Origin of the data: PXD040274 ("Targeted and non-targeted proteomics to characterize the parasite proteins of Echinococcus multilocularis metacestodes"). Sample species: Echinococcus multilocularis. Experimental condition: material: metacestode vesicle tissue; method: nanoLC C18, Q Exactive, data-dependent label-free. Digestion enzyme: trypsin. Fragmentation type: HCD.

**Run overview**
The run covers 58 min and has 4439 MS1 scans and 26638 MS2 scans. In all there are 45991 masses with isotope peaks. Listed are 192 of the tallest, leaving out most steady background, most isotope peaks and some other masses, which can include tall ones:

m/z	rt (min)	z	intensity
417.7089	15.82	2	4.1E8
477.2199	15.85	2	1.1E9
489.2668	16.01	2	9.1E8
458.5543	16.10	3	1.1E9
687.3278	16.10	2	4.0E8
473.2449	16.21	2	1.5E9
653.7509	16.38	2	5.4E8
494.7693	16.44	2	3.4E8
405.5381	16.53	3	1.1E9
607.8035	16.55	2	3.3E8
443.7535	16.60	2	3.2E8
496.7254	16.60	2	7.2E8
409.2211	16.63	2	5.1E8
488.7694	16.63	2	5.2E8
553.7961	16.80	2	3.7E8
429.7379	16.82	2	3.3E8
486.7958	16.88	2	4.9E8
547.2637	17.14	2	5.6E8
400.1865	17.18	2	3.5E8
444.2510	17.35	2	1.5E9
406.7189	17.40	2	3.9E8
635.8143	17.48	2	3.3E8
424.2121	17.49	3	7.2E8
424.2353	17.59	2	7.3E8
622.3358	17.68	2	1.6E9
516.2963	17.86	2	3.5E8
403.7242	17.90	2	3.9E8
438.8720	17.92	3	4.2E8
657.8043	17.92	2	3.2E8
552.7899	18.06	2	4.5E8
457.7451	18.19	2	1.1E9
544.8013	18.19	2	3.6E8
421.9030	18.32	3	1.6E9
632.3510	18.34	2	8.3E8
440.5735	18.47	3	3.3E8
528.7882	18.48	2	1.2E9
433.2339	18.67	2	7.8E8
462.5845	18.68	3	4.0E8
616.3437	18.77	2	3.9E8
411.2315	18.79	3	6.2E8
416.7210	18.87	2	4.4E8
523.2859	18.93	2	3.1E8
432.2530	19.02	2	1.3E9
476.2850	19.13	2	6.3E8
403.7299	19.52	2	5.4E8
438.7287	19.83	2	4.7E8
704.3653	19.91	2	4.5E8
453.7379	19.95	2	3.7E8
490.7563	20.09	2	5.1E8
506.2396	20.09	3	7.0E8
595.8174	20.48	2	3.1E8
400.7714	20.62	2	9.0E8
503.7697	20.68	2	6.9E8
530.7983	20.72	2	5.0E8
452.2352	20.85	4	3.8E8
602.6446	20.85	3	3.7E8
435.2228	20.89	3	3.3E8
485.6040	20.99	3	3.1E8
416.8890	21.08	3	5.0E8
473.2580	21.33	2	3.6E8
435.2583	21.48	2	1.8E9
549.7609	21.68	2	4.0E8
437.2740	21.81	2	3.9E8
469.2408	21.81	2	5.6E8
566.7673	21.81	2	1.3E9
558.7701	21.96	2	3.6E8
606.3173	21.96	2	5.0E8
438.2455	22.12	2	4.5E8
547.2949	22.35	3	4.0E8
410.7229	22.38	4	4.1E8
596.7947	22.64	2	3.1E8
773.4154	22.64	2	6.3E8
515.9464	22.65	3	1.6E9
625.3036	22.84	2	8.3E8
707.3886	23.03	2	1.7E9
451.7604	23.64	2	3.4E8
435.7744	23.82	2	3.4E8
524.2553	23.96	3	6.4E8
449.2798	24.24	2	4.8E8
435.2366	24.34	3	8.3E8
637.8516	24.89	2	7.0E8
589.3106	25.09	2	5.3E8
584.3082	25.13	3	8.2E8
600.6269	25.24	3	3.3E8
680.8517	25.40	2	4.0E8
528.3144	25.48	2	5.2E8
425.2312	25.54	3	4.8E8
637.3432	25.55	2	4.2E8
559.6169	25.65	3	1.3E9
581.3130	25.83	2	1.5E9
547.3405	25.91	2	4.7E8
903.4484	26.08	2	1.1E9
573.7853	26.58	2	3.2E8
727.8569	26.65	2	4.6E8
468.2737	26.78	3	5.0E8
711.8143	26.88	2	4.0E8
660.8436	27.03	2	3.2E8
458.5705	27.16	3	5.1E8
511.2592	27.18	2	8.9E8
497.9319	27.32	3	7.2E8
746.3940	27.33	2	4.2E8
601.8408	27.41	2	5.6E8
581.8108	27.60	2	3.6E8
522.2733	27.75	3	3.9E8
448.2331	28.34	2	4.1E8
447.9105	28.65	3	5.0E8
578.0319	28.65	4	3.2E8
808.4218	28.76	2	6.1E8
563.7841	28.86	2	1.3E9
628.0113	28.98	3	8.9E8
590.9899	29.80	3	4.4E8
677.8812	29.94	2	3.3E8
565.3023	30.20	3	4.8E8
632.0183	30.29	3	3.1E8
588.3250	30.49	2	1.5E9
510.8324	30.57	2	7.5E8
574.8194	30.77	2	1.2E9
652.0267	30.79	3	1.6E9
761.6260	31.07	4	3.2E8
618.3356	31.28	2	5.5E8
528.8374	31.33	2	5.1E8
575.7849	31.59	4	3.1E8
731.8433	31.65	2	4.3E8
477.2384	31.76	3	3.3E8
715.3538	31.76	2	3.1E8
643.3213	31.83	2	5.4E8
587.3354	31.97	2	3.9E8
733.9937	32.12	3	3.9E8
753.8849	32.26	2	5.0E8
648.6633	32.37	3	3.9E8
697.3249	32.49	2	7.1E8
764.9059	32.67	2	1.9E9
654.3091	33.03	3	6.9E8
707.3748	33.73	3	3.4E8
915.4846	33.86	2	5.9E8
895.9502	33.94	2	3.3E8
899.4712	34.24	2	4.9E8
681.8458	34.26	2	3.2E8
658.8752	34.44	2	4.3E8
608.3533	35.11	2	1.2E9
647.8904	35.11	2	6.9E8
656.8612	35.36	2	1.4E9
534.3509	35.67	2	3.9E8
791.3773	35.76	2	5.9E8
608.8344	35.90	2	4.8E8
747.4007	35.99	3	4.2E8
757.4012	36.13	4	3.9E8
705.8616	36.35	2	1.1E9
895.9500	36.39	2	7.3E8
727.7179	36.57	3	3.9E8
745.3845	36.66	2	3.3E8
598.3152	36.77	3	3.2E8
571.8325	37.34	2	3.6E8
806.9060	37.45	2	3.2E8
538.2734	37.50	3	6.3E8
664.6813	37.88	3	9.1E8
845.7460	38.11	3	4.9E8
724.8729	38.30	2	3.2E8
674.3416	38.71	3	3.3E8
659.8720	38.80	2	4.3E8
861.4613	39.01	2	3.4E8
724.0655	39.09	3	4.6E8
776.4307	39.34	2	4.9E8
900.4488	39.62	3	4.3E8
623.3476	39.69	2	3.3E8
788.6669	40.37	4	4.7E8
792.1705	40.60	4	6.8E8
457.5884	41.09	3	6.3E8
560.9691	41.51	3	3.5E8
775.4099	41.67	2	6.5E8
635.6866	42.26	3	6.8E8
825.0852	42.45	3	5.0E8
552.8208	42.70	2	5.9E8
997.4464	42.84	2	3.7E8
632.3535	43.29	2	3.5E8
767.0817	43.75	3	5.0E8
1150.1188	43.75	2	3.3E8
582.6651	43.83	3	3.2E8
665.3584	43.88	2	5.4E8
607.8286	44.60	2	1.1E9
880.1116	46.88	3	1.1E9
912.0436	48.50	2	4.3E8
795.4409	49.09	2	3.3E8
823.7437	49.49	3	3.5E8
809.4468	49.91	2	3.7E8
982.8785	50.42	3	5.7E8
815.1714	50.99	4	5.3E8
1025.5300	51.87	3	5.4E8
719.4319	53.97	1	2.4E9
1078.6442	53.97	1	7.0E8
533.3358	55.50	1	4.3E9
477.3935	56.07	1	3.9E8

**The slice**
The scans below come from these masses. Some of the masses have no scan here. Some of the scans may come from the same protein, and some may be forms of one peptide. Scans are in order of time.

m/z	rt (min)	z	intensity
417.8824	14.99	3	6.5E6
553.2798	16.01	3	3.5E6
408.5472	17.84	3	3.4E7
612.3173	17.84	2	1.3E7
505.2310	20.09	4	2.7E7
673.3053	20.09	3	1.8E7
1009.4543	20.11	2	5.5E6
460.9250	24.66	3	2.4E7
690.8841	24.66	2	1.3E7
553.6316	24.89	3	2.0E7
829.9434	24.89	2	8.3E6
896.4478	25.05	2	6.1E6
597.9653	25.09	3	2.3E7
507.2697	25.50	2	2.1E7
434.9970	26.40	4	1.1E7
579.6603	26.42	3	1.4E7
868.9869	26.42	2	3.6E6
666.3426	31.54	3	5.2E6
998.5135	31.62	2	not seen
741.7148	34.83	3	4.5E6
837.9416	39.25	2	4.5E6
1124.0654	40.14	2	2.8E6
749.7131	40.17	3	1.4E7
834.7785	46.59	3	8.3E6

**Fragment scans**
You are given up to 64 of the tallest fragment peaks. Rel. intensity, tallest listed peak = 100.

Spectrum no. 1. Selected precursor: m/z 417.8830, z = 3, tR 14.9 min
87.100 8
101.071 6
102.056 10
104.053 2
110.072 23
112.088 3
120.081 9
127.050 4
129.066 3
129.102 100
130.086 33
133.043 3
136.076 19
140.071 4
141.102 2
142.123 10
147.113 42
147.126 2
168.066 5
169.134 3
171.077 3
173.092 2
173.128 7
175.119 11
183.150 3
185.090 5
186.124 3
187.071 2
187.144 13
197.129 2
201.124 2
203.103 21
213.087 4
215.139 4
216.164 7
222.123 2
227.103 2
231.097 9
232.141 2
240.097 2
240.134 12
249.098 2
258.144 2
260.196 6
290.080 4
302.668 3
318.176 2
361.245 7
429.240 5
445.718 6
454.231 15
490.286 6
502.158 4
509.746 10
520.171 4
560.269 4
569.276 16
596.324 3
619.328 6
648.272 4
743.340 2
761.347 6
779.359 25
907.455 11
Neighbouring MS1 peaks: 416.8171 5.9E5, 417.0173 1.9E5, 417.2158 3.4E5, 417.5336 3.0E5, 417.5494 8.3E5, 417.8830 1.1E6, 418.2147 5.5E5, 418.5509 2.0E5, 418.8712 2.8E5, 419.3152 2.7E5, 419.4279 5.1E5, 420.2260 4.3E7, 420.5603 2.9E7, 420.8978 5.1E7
Top hit: ITEKC[Carbamidomethyl]EETIK via the M+1 peak
Conf.: 99%
Protein: Heat shock 70 kDa protein 4 (EmuJ_001085400, A0A068YEZ5)
Fragment annotation:
- y1+, 147.113
- y2+, 260.196
- y3+, 361.245
- y4+, 490.286
- y5+, 619.328
- y6+, 779.359
- y7+, 907.455
- y7++, 454.231
- y9++, 569.276
- b2+, 215.139
- b6+, 761.347
- y1-H2O+, 129.102
- y1-NH3+, 130.086
- y7-NH3++, 445.718
- y8-H2O++, 509.746
- y9-H2O++, 560.269
- b2-H2O+, 197.129
- b6-H2O+, 743.340
- a2+, 187.144
- C[Carbamidomethyl]EET internal, 520.171
- immonium E, 102.056
- immonium C(cam), 133.043

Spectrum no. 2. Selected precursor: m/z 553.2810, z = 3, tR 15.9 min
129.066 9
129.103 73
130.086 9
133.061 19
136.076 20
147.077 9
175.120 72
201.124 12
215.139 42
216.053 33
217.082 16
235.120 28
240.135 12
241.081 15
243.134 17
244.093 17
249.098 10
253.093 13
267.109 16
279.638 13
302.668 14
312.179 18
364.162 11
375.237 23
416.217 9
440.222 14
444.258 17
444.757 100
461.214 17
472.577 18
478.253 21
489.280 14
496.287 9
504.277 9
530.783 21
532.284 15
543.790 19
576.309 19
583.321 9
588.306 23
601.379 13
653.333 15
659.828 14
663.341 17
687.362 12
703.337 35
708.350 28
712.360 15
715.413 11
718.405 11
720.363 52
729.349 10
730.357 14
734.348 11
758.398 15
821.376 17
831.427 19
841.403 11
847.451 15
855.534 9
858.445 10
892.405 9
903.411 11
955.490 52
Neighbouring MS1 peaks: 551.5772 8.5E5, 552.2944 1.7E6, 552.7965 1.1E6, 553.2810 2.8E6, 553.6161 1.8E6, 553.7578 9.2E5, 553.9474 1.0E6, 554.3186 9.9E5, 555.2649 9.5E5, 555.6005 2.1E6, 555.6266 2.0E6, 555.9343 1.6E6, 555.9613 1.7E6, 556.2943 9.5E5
Top hit: IEPPHEPPSQENRK
Conf.: 90%
Protein: Anion exchange protein (EmuJ_000319700, A0A068XV00)
Fragment annotation:
- y7+, 858.445
- y8+, 955.490
- y8++, 478.253
- y11++, 659.828
- y12++, 708.350
- b2+, 243.134
- b6+, 703.337
- y1-H2O+, 129.103
- y1-NH3+, 130.086
- y7-NH3+, 841.403
- b8-H2O++, 440.222
- a2+, 215.139

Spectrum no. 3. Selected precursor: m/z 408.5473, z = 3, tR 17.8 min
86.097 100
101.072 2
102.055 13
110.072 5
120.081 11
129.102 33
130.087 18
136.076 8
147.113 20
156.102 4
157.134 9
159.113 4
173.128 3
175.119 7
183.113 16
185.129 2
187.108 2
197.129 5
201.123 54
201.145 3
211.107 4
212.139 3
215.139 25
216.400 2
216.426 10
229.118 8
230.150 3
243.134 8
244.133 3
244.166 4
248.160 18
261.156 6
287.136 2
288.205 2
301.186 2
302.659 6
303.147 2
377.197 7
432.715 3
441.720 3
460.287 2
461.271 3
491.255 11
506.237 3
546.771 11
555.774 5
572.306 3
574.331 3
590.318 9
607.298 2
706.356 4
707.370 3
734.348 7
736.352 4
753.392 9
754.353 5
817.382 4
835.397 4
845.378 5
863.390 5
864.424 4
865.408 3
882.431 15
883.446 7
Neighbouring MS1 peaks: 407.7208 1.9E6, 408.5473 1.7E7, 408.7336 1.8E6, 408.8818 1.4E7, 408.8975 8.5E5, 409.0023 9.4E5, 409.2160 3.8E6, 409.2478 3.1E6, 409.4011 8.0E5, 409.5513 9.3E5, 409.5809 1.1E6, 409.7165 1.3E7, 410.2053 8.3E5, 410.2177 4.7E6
Top hit: IEVEYRGETK
Conf.: 99%
Protein: Heat shock 70 kDa protein 4 (EmuJ_001085400, A0A068YEZ5)
Fragment annotation:
- y1+, 147.113
- y2+, 248.160
- y6+, 753.392
- y7+, 882.431
- y7++, 441.720
- y8++, 491.255
- y9++, 555.774
- b2+, 243.134
- y1-H2O+, 129.102
- y1-NH3+, 130.087
- y2-H2O+, 230.150
- y7-H2O+, 864.424
- y7-NH3+, 865.408
- y7-H2O++, 432.715
- y9-H2O++, 546.771
- a2+, 215.139
- EV-CO internal, 201.123
- EV-H2O internal, 211.107
- EV internal, 229.118
- EYRG internal, 506.237
- immonium L/I, 86.097
- immonium E, 102.055
- immonium Y, 136.076

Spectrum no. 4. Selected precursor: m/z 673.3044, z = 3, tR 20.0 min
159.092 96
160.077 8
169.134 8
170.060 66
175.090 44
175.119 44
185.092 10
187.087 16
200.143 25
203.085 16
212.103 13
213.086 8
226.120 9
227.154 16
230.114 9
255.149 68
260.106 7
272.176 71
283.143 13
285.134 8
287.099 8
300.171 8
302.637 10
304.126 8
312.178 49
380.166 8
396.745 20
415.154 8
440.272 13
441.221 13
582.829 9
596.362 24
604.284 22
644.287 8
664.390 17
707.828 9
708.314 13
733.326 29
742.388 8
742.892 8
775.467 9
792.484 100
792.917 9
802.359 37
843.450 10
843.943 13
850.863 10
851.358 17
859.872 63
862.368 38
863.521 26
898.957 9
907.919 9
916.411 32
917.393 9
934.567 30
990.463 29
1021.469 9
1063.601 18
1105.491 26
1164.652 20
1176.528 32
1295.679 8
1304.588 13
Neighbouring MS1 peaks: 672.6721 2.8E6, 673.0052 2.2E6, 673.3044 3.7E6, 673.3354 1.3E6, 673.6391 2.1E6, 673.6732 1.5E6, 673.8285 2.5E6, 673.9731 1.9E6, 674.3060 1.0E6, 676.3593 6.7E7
Top hit: WLDGNQQADKEEYEHR
Conf.: 99%
Protein: Heat shock 70 kDa protein 4 (EmuJ_001085400, A0A068YEZ5)
Fragment annotation:
- y1+, 175.119
- y2+, 312.178
- y3+, 441.221
- y4+, 604.284
- y5+, 733.326
- y6+, 862.368
- y7+, 990.463
- y8+, 1105.491
- y9+, 1176.528
- y10+, 1304.588
- y13++, 802.359
- y14++, 859.872
- y15++, 916.411
- b2+, 300.171
- y10-NH3++, 644.287
- y11-NH3++, 708.314
- y14-H2O++, 850.863
- y14-NH3++, 851.358
- a2+, 272.176
- DGN internal, 287.099
- immonium W, 159.092

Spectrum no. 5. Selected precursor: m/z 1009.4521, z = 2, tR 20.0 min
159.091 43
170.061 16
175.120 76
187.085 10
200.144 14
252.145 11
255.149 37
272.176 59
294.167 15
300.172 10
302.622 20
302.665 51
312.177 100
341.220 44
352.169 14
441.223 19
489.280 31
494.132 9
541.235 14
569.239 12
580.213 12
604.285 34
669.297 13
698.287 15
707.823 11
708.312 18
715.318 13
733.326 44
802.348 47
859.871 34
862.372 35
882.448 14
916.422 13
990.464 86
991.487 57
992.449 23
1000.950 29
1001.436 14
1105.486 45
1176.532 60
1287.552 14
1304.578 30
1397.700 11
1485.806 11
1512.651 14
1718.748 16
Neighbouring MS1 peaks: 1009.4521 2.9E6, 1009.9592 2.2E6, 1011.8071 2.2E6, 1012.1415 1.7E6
The same neutral mass as scan 4, in a different charge state and at about the same time. Shared peaks include scan 4's y6+, y7+, y8+, y9+, y10+, y13++, y14++ and y15++.
Top hit: WLDGNQQADKEEYEHR
Conf.: 99%
Protein: Heat shock 70 kDa protein 4 (EmuJ_001085400, A0A068YEZ5)
Fragment annotation:
- y1+, 175.120
- y2+, 312.177
- y3+, 441.223
- y4+, 604.285
- y5+, 733.326
- y6+, 862.372
- y7+, 990.464
- y8+, 1105.486
- y9+, 1176.532
- y10+, 1304.578
- y13++, 802.348
- y14+, 1718.748
- y14++, 859.871
- y15++, 916.422
- b2+, 300.172
- b12++, 707.823
- y2-H2O+, 294.167
- y5-H2O+, 715.318
- y10-NH3+, 1287.552
- y11-NH3++, 708.312
- b5-NH3+, 569.239
- a2+, 272.176
- parent-NH3++, 1000.950
- immonium W, 159.091

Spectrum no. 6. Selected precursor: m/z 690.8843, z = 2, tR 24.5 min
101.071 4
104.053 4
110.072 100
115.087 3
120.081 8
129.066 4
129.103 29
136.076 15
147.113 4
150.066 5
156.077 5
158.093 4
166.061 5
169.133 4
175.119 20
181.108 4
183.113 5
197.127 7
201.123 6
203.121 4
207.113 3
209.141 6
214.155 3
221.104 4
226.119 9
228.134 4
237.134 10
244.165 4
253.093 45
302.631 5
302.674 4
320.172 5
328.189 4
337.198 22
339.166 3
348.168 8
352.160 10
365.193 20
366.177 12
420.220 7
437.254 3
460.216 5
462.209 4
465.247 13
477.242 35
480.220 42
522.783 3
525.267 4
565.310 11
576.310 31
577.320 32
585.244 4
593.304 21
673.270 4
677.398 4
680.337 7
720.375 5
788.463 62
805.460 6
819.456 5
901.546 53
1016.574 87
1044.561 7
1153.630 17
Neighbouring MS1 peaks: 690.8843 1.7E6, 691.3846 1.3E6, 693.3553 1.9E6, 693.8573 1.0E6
Top hit: GAVHDIVLVGGSTR
Conf.: 99%
Protein: Heat shock 70 kDa protein 4 (EmuJ_001085400, A0A068YEZ5)
Fragment annotation:
- y1+, 175.119
- y4+, 420.220
- y5+, 477.242
- y6+, 576.310
- y8+, 788.463
- y9+, 901.546
- y10+, 1016.574
- y11+, 1153.630
- y11++, 577.320
- b2+, 129.066
- b3+, 228.134
- b4+, 365.193
- b5+, 480.220
- b6+, 593.304
- b8+, 805.460
- y1-NH3+, 158.093
- y5-NH3+, 460.216
- b5-H2O+, 462.209
- a2+, 101.071
- a4+, 337.198
- a6+, 565.310
- VH-CO internal, 209.141
- VH internal, 237.134
- HD internal, 253.093
- DIV internal, 328.189
- VHD internal, 352.160
- HDI internal, 366.177
- VHDI internal, 465.247
- immonium H, 110.072

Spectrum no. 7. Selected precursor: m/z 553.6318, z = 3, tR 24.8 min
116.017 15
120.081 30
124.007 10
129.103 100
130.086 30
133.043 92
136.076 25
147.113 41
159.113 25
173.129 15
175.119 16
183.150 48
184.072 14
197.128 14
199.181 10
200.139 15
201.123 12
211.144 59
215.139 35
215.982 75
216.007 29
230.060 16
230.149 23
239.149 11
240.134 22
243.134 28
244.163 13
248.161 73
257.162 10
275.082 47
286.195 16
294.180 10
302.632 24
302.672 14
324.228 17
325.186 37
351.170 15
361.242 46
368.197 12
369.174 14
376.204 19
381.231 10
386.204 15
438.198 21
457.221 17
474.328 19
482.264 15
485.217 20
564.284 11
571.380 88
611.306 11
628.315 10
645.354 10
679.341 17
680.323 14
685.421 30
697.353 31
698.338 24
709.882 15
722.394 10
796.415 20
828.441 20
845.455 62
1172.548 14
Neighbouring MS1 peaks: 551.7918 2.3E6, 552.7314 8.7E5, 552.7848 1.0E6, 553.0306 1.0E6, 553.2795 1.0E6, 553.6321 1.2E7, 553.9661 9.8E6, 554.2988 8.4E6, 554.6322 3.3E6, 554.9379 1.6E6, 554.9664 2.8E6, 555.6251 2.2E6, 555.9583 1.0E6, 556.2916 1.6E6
Top hit: QKELESVC[Carbamidomethyl]NPIITK
Conf.: 99%
Protein: Heat shock 70 kDa protein 4 (EmuJ_001085400, A0A068YEZ5)
Fragment annotation:
- y1+, 147.113
- y2+, 248.161
- y3+, 361.242
- y4+, 474.328
- y5+, 571.380
- y5++, 286.195
- y6+, 685.421
- y7+, 845.455
- b2+, 257.162
- b3+, 386.204
- y1-H2O+, 129.103
- y1-NH3+, 130.086
- y2-H2O+, 230.149
- y7-NH3+, 828.441
- b2-H2O+, 239.149
- b2-NH3+, 240.134
- b2-H2O++, 120.081
- b3-H2O+, 368.197
- b3-NH3+, 369.174
- b4-NH3+, 482.264
- b5-NH3+, 611.306
- b6-H2O+, 697.353
- b6-NH3+, 698.338
- b7-H2O+, 796.415
- PII internal, 324.228
- NPI internal, 325.186
- C[Carbamidomethyl]NPI internal, 485.217
- immonium C(cam), 133.043

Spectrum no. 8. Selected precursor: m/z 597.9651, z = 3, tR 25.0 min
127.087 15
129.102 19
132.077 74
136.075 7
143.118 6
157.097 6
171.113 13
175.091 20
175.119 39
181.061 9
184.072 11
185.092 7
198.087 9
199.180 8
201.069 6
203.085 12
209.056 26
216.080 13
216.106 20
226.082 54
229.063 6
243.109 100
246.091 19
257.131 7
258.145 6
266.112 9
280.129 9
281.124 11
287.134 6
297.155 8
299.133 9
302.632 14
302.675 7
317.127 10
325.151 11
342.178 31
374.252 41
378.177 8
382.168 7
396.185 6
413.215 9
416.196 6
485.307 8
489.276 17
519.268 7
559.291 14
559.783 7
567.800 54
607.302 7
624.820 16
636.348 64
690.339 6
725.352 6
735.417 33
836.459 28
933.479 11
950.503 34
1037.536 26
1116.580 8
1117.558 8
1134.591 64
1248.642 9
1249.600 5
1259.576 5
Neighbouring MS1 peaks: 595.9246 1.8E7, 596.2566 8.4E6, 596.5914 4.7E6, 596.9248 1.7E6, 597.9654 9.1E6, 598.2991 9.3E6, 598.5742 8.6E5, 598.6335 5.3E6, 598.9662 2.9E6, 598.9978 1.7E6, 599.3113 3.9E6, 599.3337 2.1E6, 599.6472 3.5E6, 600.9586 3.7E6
Top hit: NQVAMNPSNTVFDAKR
Conf.: 99%
Protein: Heat shock 70 kDa protein 4 (EmuJ_001085400, A0A068YEZ5)
Fragment annotation:
- y1+, 175.119
- y3+, 374.252
- y4+, 489.276
- y5+, 636.348
- y6+, 735.417
- y7+, 836.459
- y8+, 950.503
- y9+, 1037.536
- y9++, 519.268
- y10+, 1134.591
- y10++, 567.800
- y11+, 1248.642
- y11++, 624.820
- y12++, 690.339
- b2+, 243.109
- b3+, 342.178
- b4+, 413.215
- y8-NH3+, 933.479
- y10-H2O+, 1116.580
- y10-NH3+, 1117.558
- y10-NH3++, 559.291
- b2-NH3+, 226.082
- b3-NH3+, 325.151
- b4-NH3+, 396.185
- VA-CO internal, 143.118
- PS-CO internal, 157.097
- VA internal, 171.113
- AM-CO internal, 175.091
- PS internal, 185.092
- AM internal, 203.085
- MN internal, 246.091
- NPS-H2O internal, 281.124
- NPS internal, 299.133
- AMN internal, 317.127
- VAMN internal, 416.196

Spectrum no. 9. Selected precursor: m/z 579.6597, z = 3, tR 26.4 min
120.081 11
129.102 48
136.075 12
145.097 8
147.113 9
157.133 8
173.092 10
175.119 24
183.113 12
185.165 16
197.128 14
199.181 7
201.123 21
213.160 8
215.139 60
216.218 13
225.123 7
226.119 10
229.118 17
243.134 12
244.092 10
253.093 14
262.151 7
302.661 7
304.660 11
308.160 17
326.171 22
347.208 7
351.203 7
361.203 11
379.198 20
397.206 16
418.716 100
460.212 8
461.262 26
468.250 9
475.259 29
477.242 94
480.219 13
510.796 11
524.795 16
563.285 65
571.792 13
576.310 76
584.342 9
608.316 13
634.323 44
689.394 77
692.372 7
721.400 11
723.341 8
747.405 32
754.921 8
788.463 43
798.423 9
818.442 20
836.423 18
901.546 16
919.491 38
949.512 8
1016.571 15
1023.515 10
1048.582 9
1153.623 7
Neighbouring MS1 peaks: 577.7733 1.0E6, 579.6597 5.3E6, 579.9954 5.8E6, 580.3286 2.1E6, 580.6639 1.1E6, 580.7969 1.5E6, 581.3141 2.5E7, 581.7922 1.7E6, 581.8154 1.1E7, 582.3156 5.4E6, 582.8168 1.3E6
Compared with scan 6, this peptide measures about 356.20 Da heavier. Recurring here: that scan's y1+, y5+, y6+, y8+, y9+, y10+ and y11+. Moved by the same mass: that scan's b3+ to 584.342 (b6+ here), b4+ to 721.400 (b7+ here), b5+ to 836.423 (b8+ here), b6+ to 949.512 (b9+ here).
Top hit: LDKGAVHDIVLVGGSTR
Conf.: 99%
Protein: Heat shock 70 kDa protein 4 (EmuJ_001085400, A0A068YEZ5)
Fragment annotation:
- y1+, 175.119
- y5+, 477.242
- y6+, 576.310
- y7+, 689.394
- y8+, 788.463
- y9+, 901.546
- y10+, 1016.571
- y11+, 1153.623
- b2+, 229.118
- b6+, 584.342
- b7+, 721.400
- b7++, 361.203
- b8+, 836.423
- b8++, 418.716
- b9+, 949.512
- b9++, 475.259
- b10+, 1048.582
- b10++, 524.795
- y5-NH3+, 460.212
- b4-NH3+, 397.206
- a2+, 201.123
- IV-CO internal, 185.165
- IV internal, 213.160
- HD internal, 253.093

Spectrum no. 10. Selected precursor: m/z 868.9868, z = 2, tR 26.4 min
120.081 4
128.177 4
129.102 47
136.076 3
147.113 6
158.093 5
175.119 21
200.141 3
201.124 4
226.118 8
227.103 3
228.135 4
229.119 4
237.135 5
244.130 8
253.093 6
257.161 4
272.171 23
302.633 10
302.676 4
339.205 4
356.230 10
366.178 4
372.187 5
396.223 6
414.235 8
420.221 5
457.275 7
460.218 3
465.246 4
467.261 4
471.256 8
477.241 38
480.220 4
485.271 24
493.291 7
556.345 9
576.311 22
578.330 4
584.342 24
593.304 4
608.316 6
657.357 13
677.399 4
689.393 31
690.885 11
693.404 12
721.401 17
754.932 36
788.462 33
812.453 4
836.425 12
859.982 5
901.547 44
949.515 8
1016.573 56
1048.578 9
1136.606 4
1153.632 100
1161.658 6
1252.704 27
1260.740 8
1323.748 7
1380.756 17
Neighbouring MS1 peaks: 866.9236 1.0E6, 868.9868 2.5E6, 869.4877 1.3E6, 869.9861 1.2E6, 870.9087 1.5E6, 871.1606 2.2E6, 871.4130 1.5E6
Same neutral mass as scan 9, in a different charge state and at about the same time. Recurring here: scan 9's y1+, y5+, y6+, y7+, y8+, y9+, y10+ and y11+.
Top hit: LDKGAVHDIVLVGGSTR
Conf.: 99%
Protein: Heat shock 70 kDa protein 4 (EmuJ_001085400, A0A068YEZ5)
Fragment annotation:
- y1+, 175.119
- y4+, 420.221
- y5+, 477.241
- y6+, 576.311
- y7+, 689.393
- y8+, 788.462
- y9+, 901.547
- y10+, 1016.573
- y11+, 1153.632
- y12+, 1252.704
- y13+, 1323.748
- y14+, 1380.756
- y14++, 690.885
- y15++, 754.932
- y16++, 812.453
- b2+, 229.119
- b4+, 414.235
- b5+, 485.271
- b6+, 584.342
- b7+, 721.401
- b8+, 836.425
- b9+, 949.515
- b10+, 1048.578
- b11+, 1161.658
- b12+, 1260.740
- y1-NH3+, 158.093
- y5-NH3+, 460.218
- y11-NH3+, 1136.606
- b3-H2O+, 339.205
- b4-H2O+, 396.223
- b5-H2O+, 467.261
- a2+, 201.124
- a5+, 457.275
- a6+, 556.345
- a7+, 693.404
- parent-H2O++, 859.982
- GAV internal, 228.135
- VH internal, 237.135
- DK internal, 244.130
- HD internal, 253.093
- KGA internal, 257.161
- KGAV internal, 356.230
- HDI internal, 366.178
- DKGA internal, 372.187
- VHDI internal, 465.246

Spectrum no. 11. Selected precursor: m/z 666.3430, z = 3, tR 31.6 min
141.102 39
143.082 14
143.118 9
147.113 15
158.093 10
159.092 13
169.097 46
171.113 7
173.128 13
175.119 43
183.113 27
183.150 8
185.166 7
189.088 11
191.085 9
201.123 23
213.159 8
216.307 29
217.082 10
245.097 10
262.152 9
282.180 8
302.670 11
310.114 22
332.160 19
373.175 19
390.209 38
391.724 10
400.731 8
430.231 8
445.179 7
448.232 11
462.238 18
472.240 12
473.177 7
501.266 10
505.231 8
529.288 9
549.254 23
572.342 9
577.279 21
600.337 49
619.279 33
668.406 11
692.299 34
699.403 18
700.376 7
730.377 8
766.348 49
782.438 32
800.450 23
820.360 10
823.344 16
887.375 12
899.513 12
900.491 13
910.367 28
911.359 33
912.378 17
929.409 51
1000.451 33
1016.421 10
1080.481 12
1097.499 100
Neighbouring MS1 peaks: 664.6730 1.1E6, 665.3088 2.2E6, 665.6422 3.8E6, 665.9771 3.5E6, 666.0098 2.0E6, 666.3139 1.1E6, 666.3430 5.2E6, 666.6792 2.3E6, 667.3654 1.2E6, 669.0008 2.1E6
Top hit: KVSDAVVTVPAYFNDSQR via the M+1 peak
Conf.: 99%
Protein: Heat shock 70 kDa protein 4 (EmuJ_001085400, A0A068YEZ5)
Fragment annotation:
- y1+, 175.119
- y3+, 390.209
- y4+, 505.231
- y5+, 619.279
- y6+, 766.348
- y7+, 929.409
- y8+, 1000.451
- y9+, 1097.499
- y9++, 549.254
- b4+, 430.231
- b5+, 501.266
- b6+, 600.337
- b7+, 699.403
- b8+, 800.450
- b8++, 400.731
- b9+, 899.513
- y1-NH3+, 158.093
- y7-NH3+, 912.378
- y9-NH3+, 1080.481
- b8-H2O+, 782.438
- b8-H2O++, 391.724
- a6+, 572.342
- PA-CO internal, 141.102
- AV-CO internal, 143.118
- PA internal, 169.097
- AV internal, 171.113
- VT-CO internal, 173.128
- VT-H2O internal, 183.113
- VT internal, 201.123
- PAY internal, 332.160

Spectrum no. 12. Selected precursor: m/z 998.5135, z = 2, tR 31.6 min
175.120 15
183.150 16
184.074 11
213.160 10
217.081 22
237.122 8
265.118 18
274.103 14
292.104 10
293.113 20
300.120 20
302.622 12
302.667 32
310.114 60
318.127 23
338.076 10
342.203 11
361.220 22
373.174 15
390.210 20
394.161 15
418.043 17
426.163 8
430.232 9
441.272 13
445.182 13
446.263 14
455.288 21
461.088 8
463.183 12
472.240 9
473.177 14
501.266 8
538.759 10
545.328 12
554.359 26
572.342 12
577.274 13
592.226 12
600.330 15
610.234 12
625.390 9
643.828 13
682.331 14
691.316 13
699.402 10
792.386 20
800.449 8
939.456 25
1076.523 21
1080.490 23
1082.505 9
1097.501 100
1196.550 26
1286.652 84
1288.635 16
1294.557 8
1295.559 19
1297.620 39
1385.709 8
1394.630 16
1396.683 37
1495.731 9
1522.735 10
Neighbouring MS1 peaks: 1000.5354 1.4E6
Top hit: KVSDAVVTVPAYFNDSQR
Conf.: 90%
Protein: Heat shock 70 kDa protein 4 (EmuJ_001085400, A0A068YEZ5)
Fragment annotation:
- y1+, 175.120
- y3+, 390.210
- y9+, 1097.501
- y10+, 1196.550
- y11+, 1297.620
- y12+, 1396.683
- y13+, 1495.731
- b4+, 430.232
- b5+, 501.266
- b6+, 600.330
- b7+, 699.402
- b8+, 800.449
- y9-NH3+, 1080.490
- a6+, 572.342
- SDA internal, 274.103
- VSDA internal, 373.174

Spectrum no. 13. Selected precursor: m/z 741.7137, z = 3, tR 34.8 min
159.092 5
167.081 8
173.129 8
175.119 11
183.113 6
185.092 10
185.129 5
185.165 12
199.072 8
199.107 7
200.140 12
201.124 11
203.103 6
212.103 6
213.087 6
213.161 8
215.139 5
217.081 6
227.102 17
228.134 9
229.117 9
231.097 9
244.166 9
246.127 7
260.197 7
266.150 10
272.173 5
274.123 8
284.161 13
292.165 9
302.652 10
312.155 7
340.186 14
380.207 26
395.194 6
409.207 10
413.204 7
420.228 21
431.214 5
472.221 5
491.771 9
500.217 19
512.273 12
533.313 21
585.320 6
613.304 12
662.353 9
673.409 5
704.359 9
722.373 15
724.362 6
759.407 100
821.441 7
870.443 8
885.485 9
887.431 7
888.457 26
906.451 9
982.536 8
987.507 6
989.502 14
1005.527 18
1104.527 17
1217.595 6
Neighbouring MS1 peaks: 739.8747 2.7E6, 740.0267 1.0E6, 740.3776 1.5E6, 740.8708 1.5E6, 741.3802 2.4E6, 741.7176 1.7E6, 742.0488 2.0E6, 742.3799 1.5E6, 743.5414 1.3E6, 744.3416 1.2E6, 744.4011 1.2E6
Top hit: TTPPPAPPPAPTNPALFDFM[Oxidation]K
Conf.: 15%
Runners-up: ETVC[Carbamidomethyl]QRLVFHKNMYELR (15%); other (70%)
Protein: Zinc finger C2H2 type (A0A068Y8T4), if the peptide is right
Fragment annotation (first sequence):
- y7+, 887.431
- b2+, 203.103
- b7+, 662.353
- b8+, 759.407
- y13-NH3++, 724.362
- b2-H2O+, 185.092

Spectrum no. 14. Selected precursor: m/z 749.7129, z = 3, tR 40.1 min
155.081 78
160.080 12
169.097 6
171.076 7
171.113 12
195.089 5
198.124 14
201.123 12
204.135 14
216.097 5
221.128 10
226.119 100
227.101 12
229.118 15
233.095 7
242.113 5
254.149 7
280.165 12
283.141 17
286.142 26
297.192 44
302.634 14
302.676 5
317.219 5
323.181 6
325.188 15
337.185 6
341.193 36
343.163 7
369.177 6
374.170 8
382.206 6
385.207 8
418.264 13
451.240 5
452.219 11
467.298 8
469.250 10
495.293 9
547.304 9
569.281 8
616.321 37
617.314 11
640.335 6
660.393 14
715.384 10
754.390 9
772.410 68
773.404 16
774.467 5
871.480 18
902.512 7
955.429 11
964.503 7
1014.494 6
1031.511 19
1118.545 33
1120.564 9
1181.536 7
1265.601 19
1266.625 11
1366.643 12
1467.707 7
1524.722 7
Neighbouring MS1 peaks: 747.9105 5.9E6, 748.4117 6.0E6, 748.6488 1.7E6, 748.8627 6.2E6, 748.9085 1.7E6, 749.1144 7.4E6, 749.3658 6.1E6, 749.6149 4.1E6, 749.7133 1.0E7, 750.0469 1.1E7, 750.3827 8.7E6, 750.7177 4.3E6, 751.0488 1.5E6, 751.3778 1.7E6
Top hit: GPAVGIDLGTTFSC[Carbamidomethyl]VGVFQHGK
Conf.: 99%
Protein: Heat shock 70 kDa protein 4 (EmuJ_001085400, A0A068YEZ5)
Fragment annotation:
- y2+, 204.135
- y3+, 341.193
- y4+, 469.250
- y5+, 616.321
- y6+, 715.384
- y7+, 772.410
- y8+, 871.480
- y9+, 1031.511
- y10+, 1118.545
- y11+, 1265.601
- y12+, 1366.643
- y13+, 1467.707
- y14+, 1524.722
- b2+, 155.081
- b3+, 226.119
- b4+, 325.188
- b5+, 382.206
- b6+, 495.293
- y3-H2O+, 323.181
- y4-H2O+, 451.240
- y9-NH3+, 1014.494
- b11-H2O+, 964.503
- a3+, 198.124
- a4+, 297.192
- a6+, 467.298
- PA internal, 169.097
- AV internal, 171.113
- HG internal, 195.089
- ID-CO internal, 201.123
- ID internal, 229.118
- GID internal, 286.142
- VGID internal, 385.207

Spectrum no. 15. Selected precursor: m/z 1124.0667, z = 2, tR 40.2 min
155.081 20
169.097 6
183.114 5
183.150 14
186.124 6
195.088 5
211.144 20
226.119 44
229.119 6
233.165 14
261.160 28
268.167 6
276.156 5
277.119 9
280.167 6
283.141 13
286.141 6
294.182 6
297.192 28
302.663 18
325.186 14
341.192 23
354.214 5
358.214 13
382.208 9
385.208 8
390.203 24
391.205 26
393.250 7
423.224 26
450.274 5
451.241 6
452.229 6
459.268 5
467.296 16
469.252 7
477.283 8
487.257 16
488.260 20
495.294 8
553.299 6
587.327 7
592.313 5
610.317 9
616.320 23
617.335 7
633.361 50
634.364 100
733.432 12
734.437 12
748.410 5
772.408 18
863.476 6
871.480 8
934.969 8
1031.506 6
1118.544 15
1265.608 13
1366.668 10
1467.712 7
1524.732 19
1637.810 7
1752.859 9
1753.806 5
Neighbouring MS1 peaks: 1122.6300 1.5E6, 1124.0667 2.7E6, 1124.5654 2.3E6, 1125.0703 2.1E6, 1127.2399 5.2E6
The same neutral mass as scan 14, at another charge and at about the same time. Shared peaks include that scan's y7+, y8+, y9+, y10+, y11+, y12+, y13+ and y14+.
Top hit: GPAVGIDLGTTFSC[Carbamidomethyl]VGVFQHGK
Conf.: 99%
Protein: Heat shock 70 kDa protein 4 (EmuJ_001085400, A0A068YEZ5)
Fragment annotation:
- y3+, 341.192
- y4+, 469.252
- y5+, 616.320
- y7+, 772.408
- y8+, 871.480
- y9+, 1031.506
- y10+, 1118.544
- y11+, 1265.608
- y12+, 1366.668
- y13+, 1467.712
- y14+, 1524.732
- y15+, 1637.810
- y16+, 1752.859
- b2+, 155.081
- b3+, 226.119
- b4+, 325.186
- b5+, 382.208
- b6+, 495.294
- b7+, 610.317
- y2-H2O+, 186.124
- y4-H2O+, 451.241
- y4-NH3+, 452.229
- b6-H2O+, 477.283
- b7-H2O+, 592.313
- b10-H2O+, 863.476
- a4+, 297.192
- a5+, 354.214
- a6+, 467.296
- PAV internal, 268.167
- GID internal, 286.141
- VGID internal, 385.208
- PAVGID internal, 553.299

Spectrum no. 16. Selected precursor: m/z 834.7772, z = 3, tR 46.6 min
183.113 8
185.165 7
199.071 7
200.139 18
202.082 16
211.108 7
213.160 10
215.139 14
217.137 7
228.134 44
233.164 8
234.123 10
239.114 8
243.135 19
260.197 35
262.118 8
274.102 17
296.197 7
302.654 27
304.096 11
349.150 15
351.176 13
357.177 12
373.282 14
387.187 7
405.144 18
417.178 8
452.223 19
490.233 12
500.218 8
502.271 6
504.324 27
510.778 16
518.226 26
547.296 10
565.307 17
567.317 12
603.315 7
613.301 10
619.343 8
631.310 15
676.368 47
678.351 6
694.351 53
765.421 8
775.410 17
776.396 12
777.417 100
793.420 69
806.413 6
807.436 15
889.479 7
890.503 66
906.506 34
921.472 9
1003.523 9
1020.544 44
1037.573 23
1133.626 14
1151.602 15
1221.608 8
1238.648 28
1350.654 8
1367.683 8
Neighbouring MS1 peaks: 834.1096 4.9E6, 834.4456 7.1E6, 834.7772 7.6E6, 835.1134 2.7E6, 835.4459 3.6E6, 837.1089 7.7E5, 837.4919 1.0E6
Top hit: unknown

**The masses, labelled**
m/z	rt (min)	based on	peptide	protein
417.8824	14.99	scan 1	ITEKC[Carbamidomethyl]EETIK via the M+1 peak	Heat shock 70 kDa protein 4 (A0A068YEZ5)
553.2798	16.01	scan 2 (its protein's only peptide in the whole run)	IEPPHEPPSQENRK	Anion exchange protein (A0A068XV00) (rests on one peptide)
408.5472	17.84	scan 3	IEVEYRGETK	Heat shock 70 kDa protein 4 (A0A068YEZ5)
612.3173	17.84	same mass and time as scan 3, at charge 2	IEVEYRGETK	Heat shock 70 kDa protein 4 (A0A068YEZ5)
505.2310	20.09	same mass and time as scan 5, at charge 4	WLDGNQQADKEEYEHR	Heat shock 70 kDa protein 4 (A0A068YEZ5)
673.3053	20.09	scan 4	WLDGNQQADKEEYEHR	Heat shock 70 kDa protein 4 (A0A068YEZ5)
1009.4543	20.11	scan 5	WLDGNQQADKEEYEHR	Heat shock 70 kDa protein 4 (A0A068YEZ5)
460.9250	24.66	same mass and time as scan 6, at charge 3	GAVHDIVLVGGSTR	Heat shock 70 kDa protein 4 (A0A068YEZ5)
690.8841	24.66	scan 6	GAVHDIVLVGGSTR	Heat shock 70 kDa protein 4 (A0A068YEZ5)
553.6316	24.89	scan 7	QKELESVC[Carbamidomethyl]NPIITK	Heat shock 70 kDa protein 4 (A0A068YEZ5)
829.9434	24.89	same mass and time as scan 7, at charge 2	QKELESVC[Carbamidomethyl]NPIITK	Heat shock 70 kDa protein 4 (A0A068YEZ5)
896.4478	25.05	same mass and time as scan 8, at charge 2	NQVAMNPSNTVFDAKR	Heat shock 70 kDa protein 4 (A0A068YEZ5)
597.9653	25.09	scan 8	NQVAMNPSNTVFDAKR	Heat shock 70 kDa protein 4 (A0A068YEZ5)
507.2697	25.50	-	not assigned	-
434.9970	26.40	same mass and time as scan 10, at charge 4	LDKGAVHDIVLVGGSTR	Heat shock 70 kDa protein 4 (A0A068YEZ5)
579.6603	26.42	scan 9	LDKGAVHDIVLVGGSTR	Heat shock 70 kDa protein 4 (A0A068YEZ5)
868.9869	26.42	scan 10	LDKGAVHDIVLVGGSTR	Heat shock 70 kDa protein 4 (A0A068YEZ5)
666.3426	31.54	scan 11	KVSDAVVTVPAYFNDSQR via the M+1 peak	Heat shock 70 kDa protein 4 (A0A068YEZ5)
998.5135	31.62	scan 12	KVSDAVVTVPAYFNDSQR	Heat shock 70 kDa protein 4 (A0A068YEZ5)
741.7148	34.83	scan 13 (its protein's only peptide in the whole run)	TTPPPAPPPAPTNPALFDFM[Oxidation]K (only a guess)	Zinc finger C2H2 type (A0A068Y8T4), if the peptide is right (rests on one peptide)
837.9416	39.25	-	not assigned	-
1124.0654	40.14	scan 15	GPAVGIDLGTTFSC[Carbamidomethyl]VGVFQHGK	Heat shock 70 kDa protein 4 (A0A068YEZ5)
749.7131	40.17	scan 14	GPAVGIDLGTTFSC[Carbamidomethyl]VGVFQHGK	Heat shock 70 kDa protein 4 (A0A068YEZ5)
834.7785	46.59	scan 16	not assigned	-

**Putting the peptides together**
- Scans 1, 3, 4, 5, 6, 7, 8, 9, 10, 11, 12, 14 and 15: 9 peptides of Heat shock 70 kDa protein 4 (EmuJ_001085400, A0A068YEZ5). These scans cover residues 4-25, 57-72, 103-112, 138-155, 327-343 and 571-610 of its 651 residues.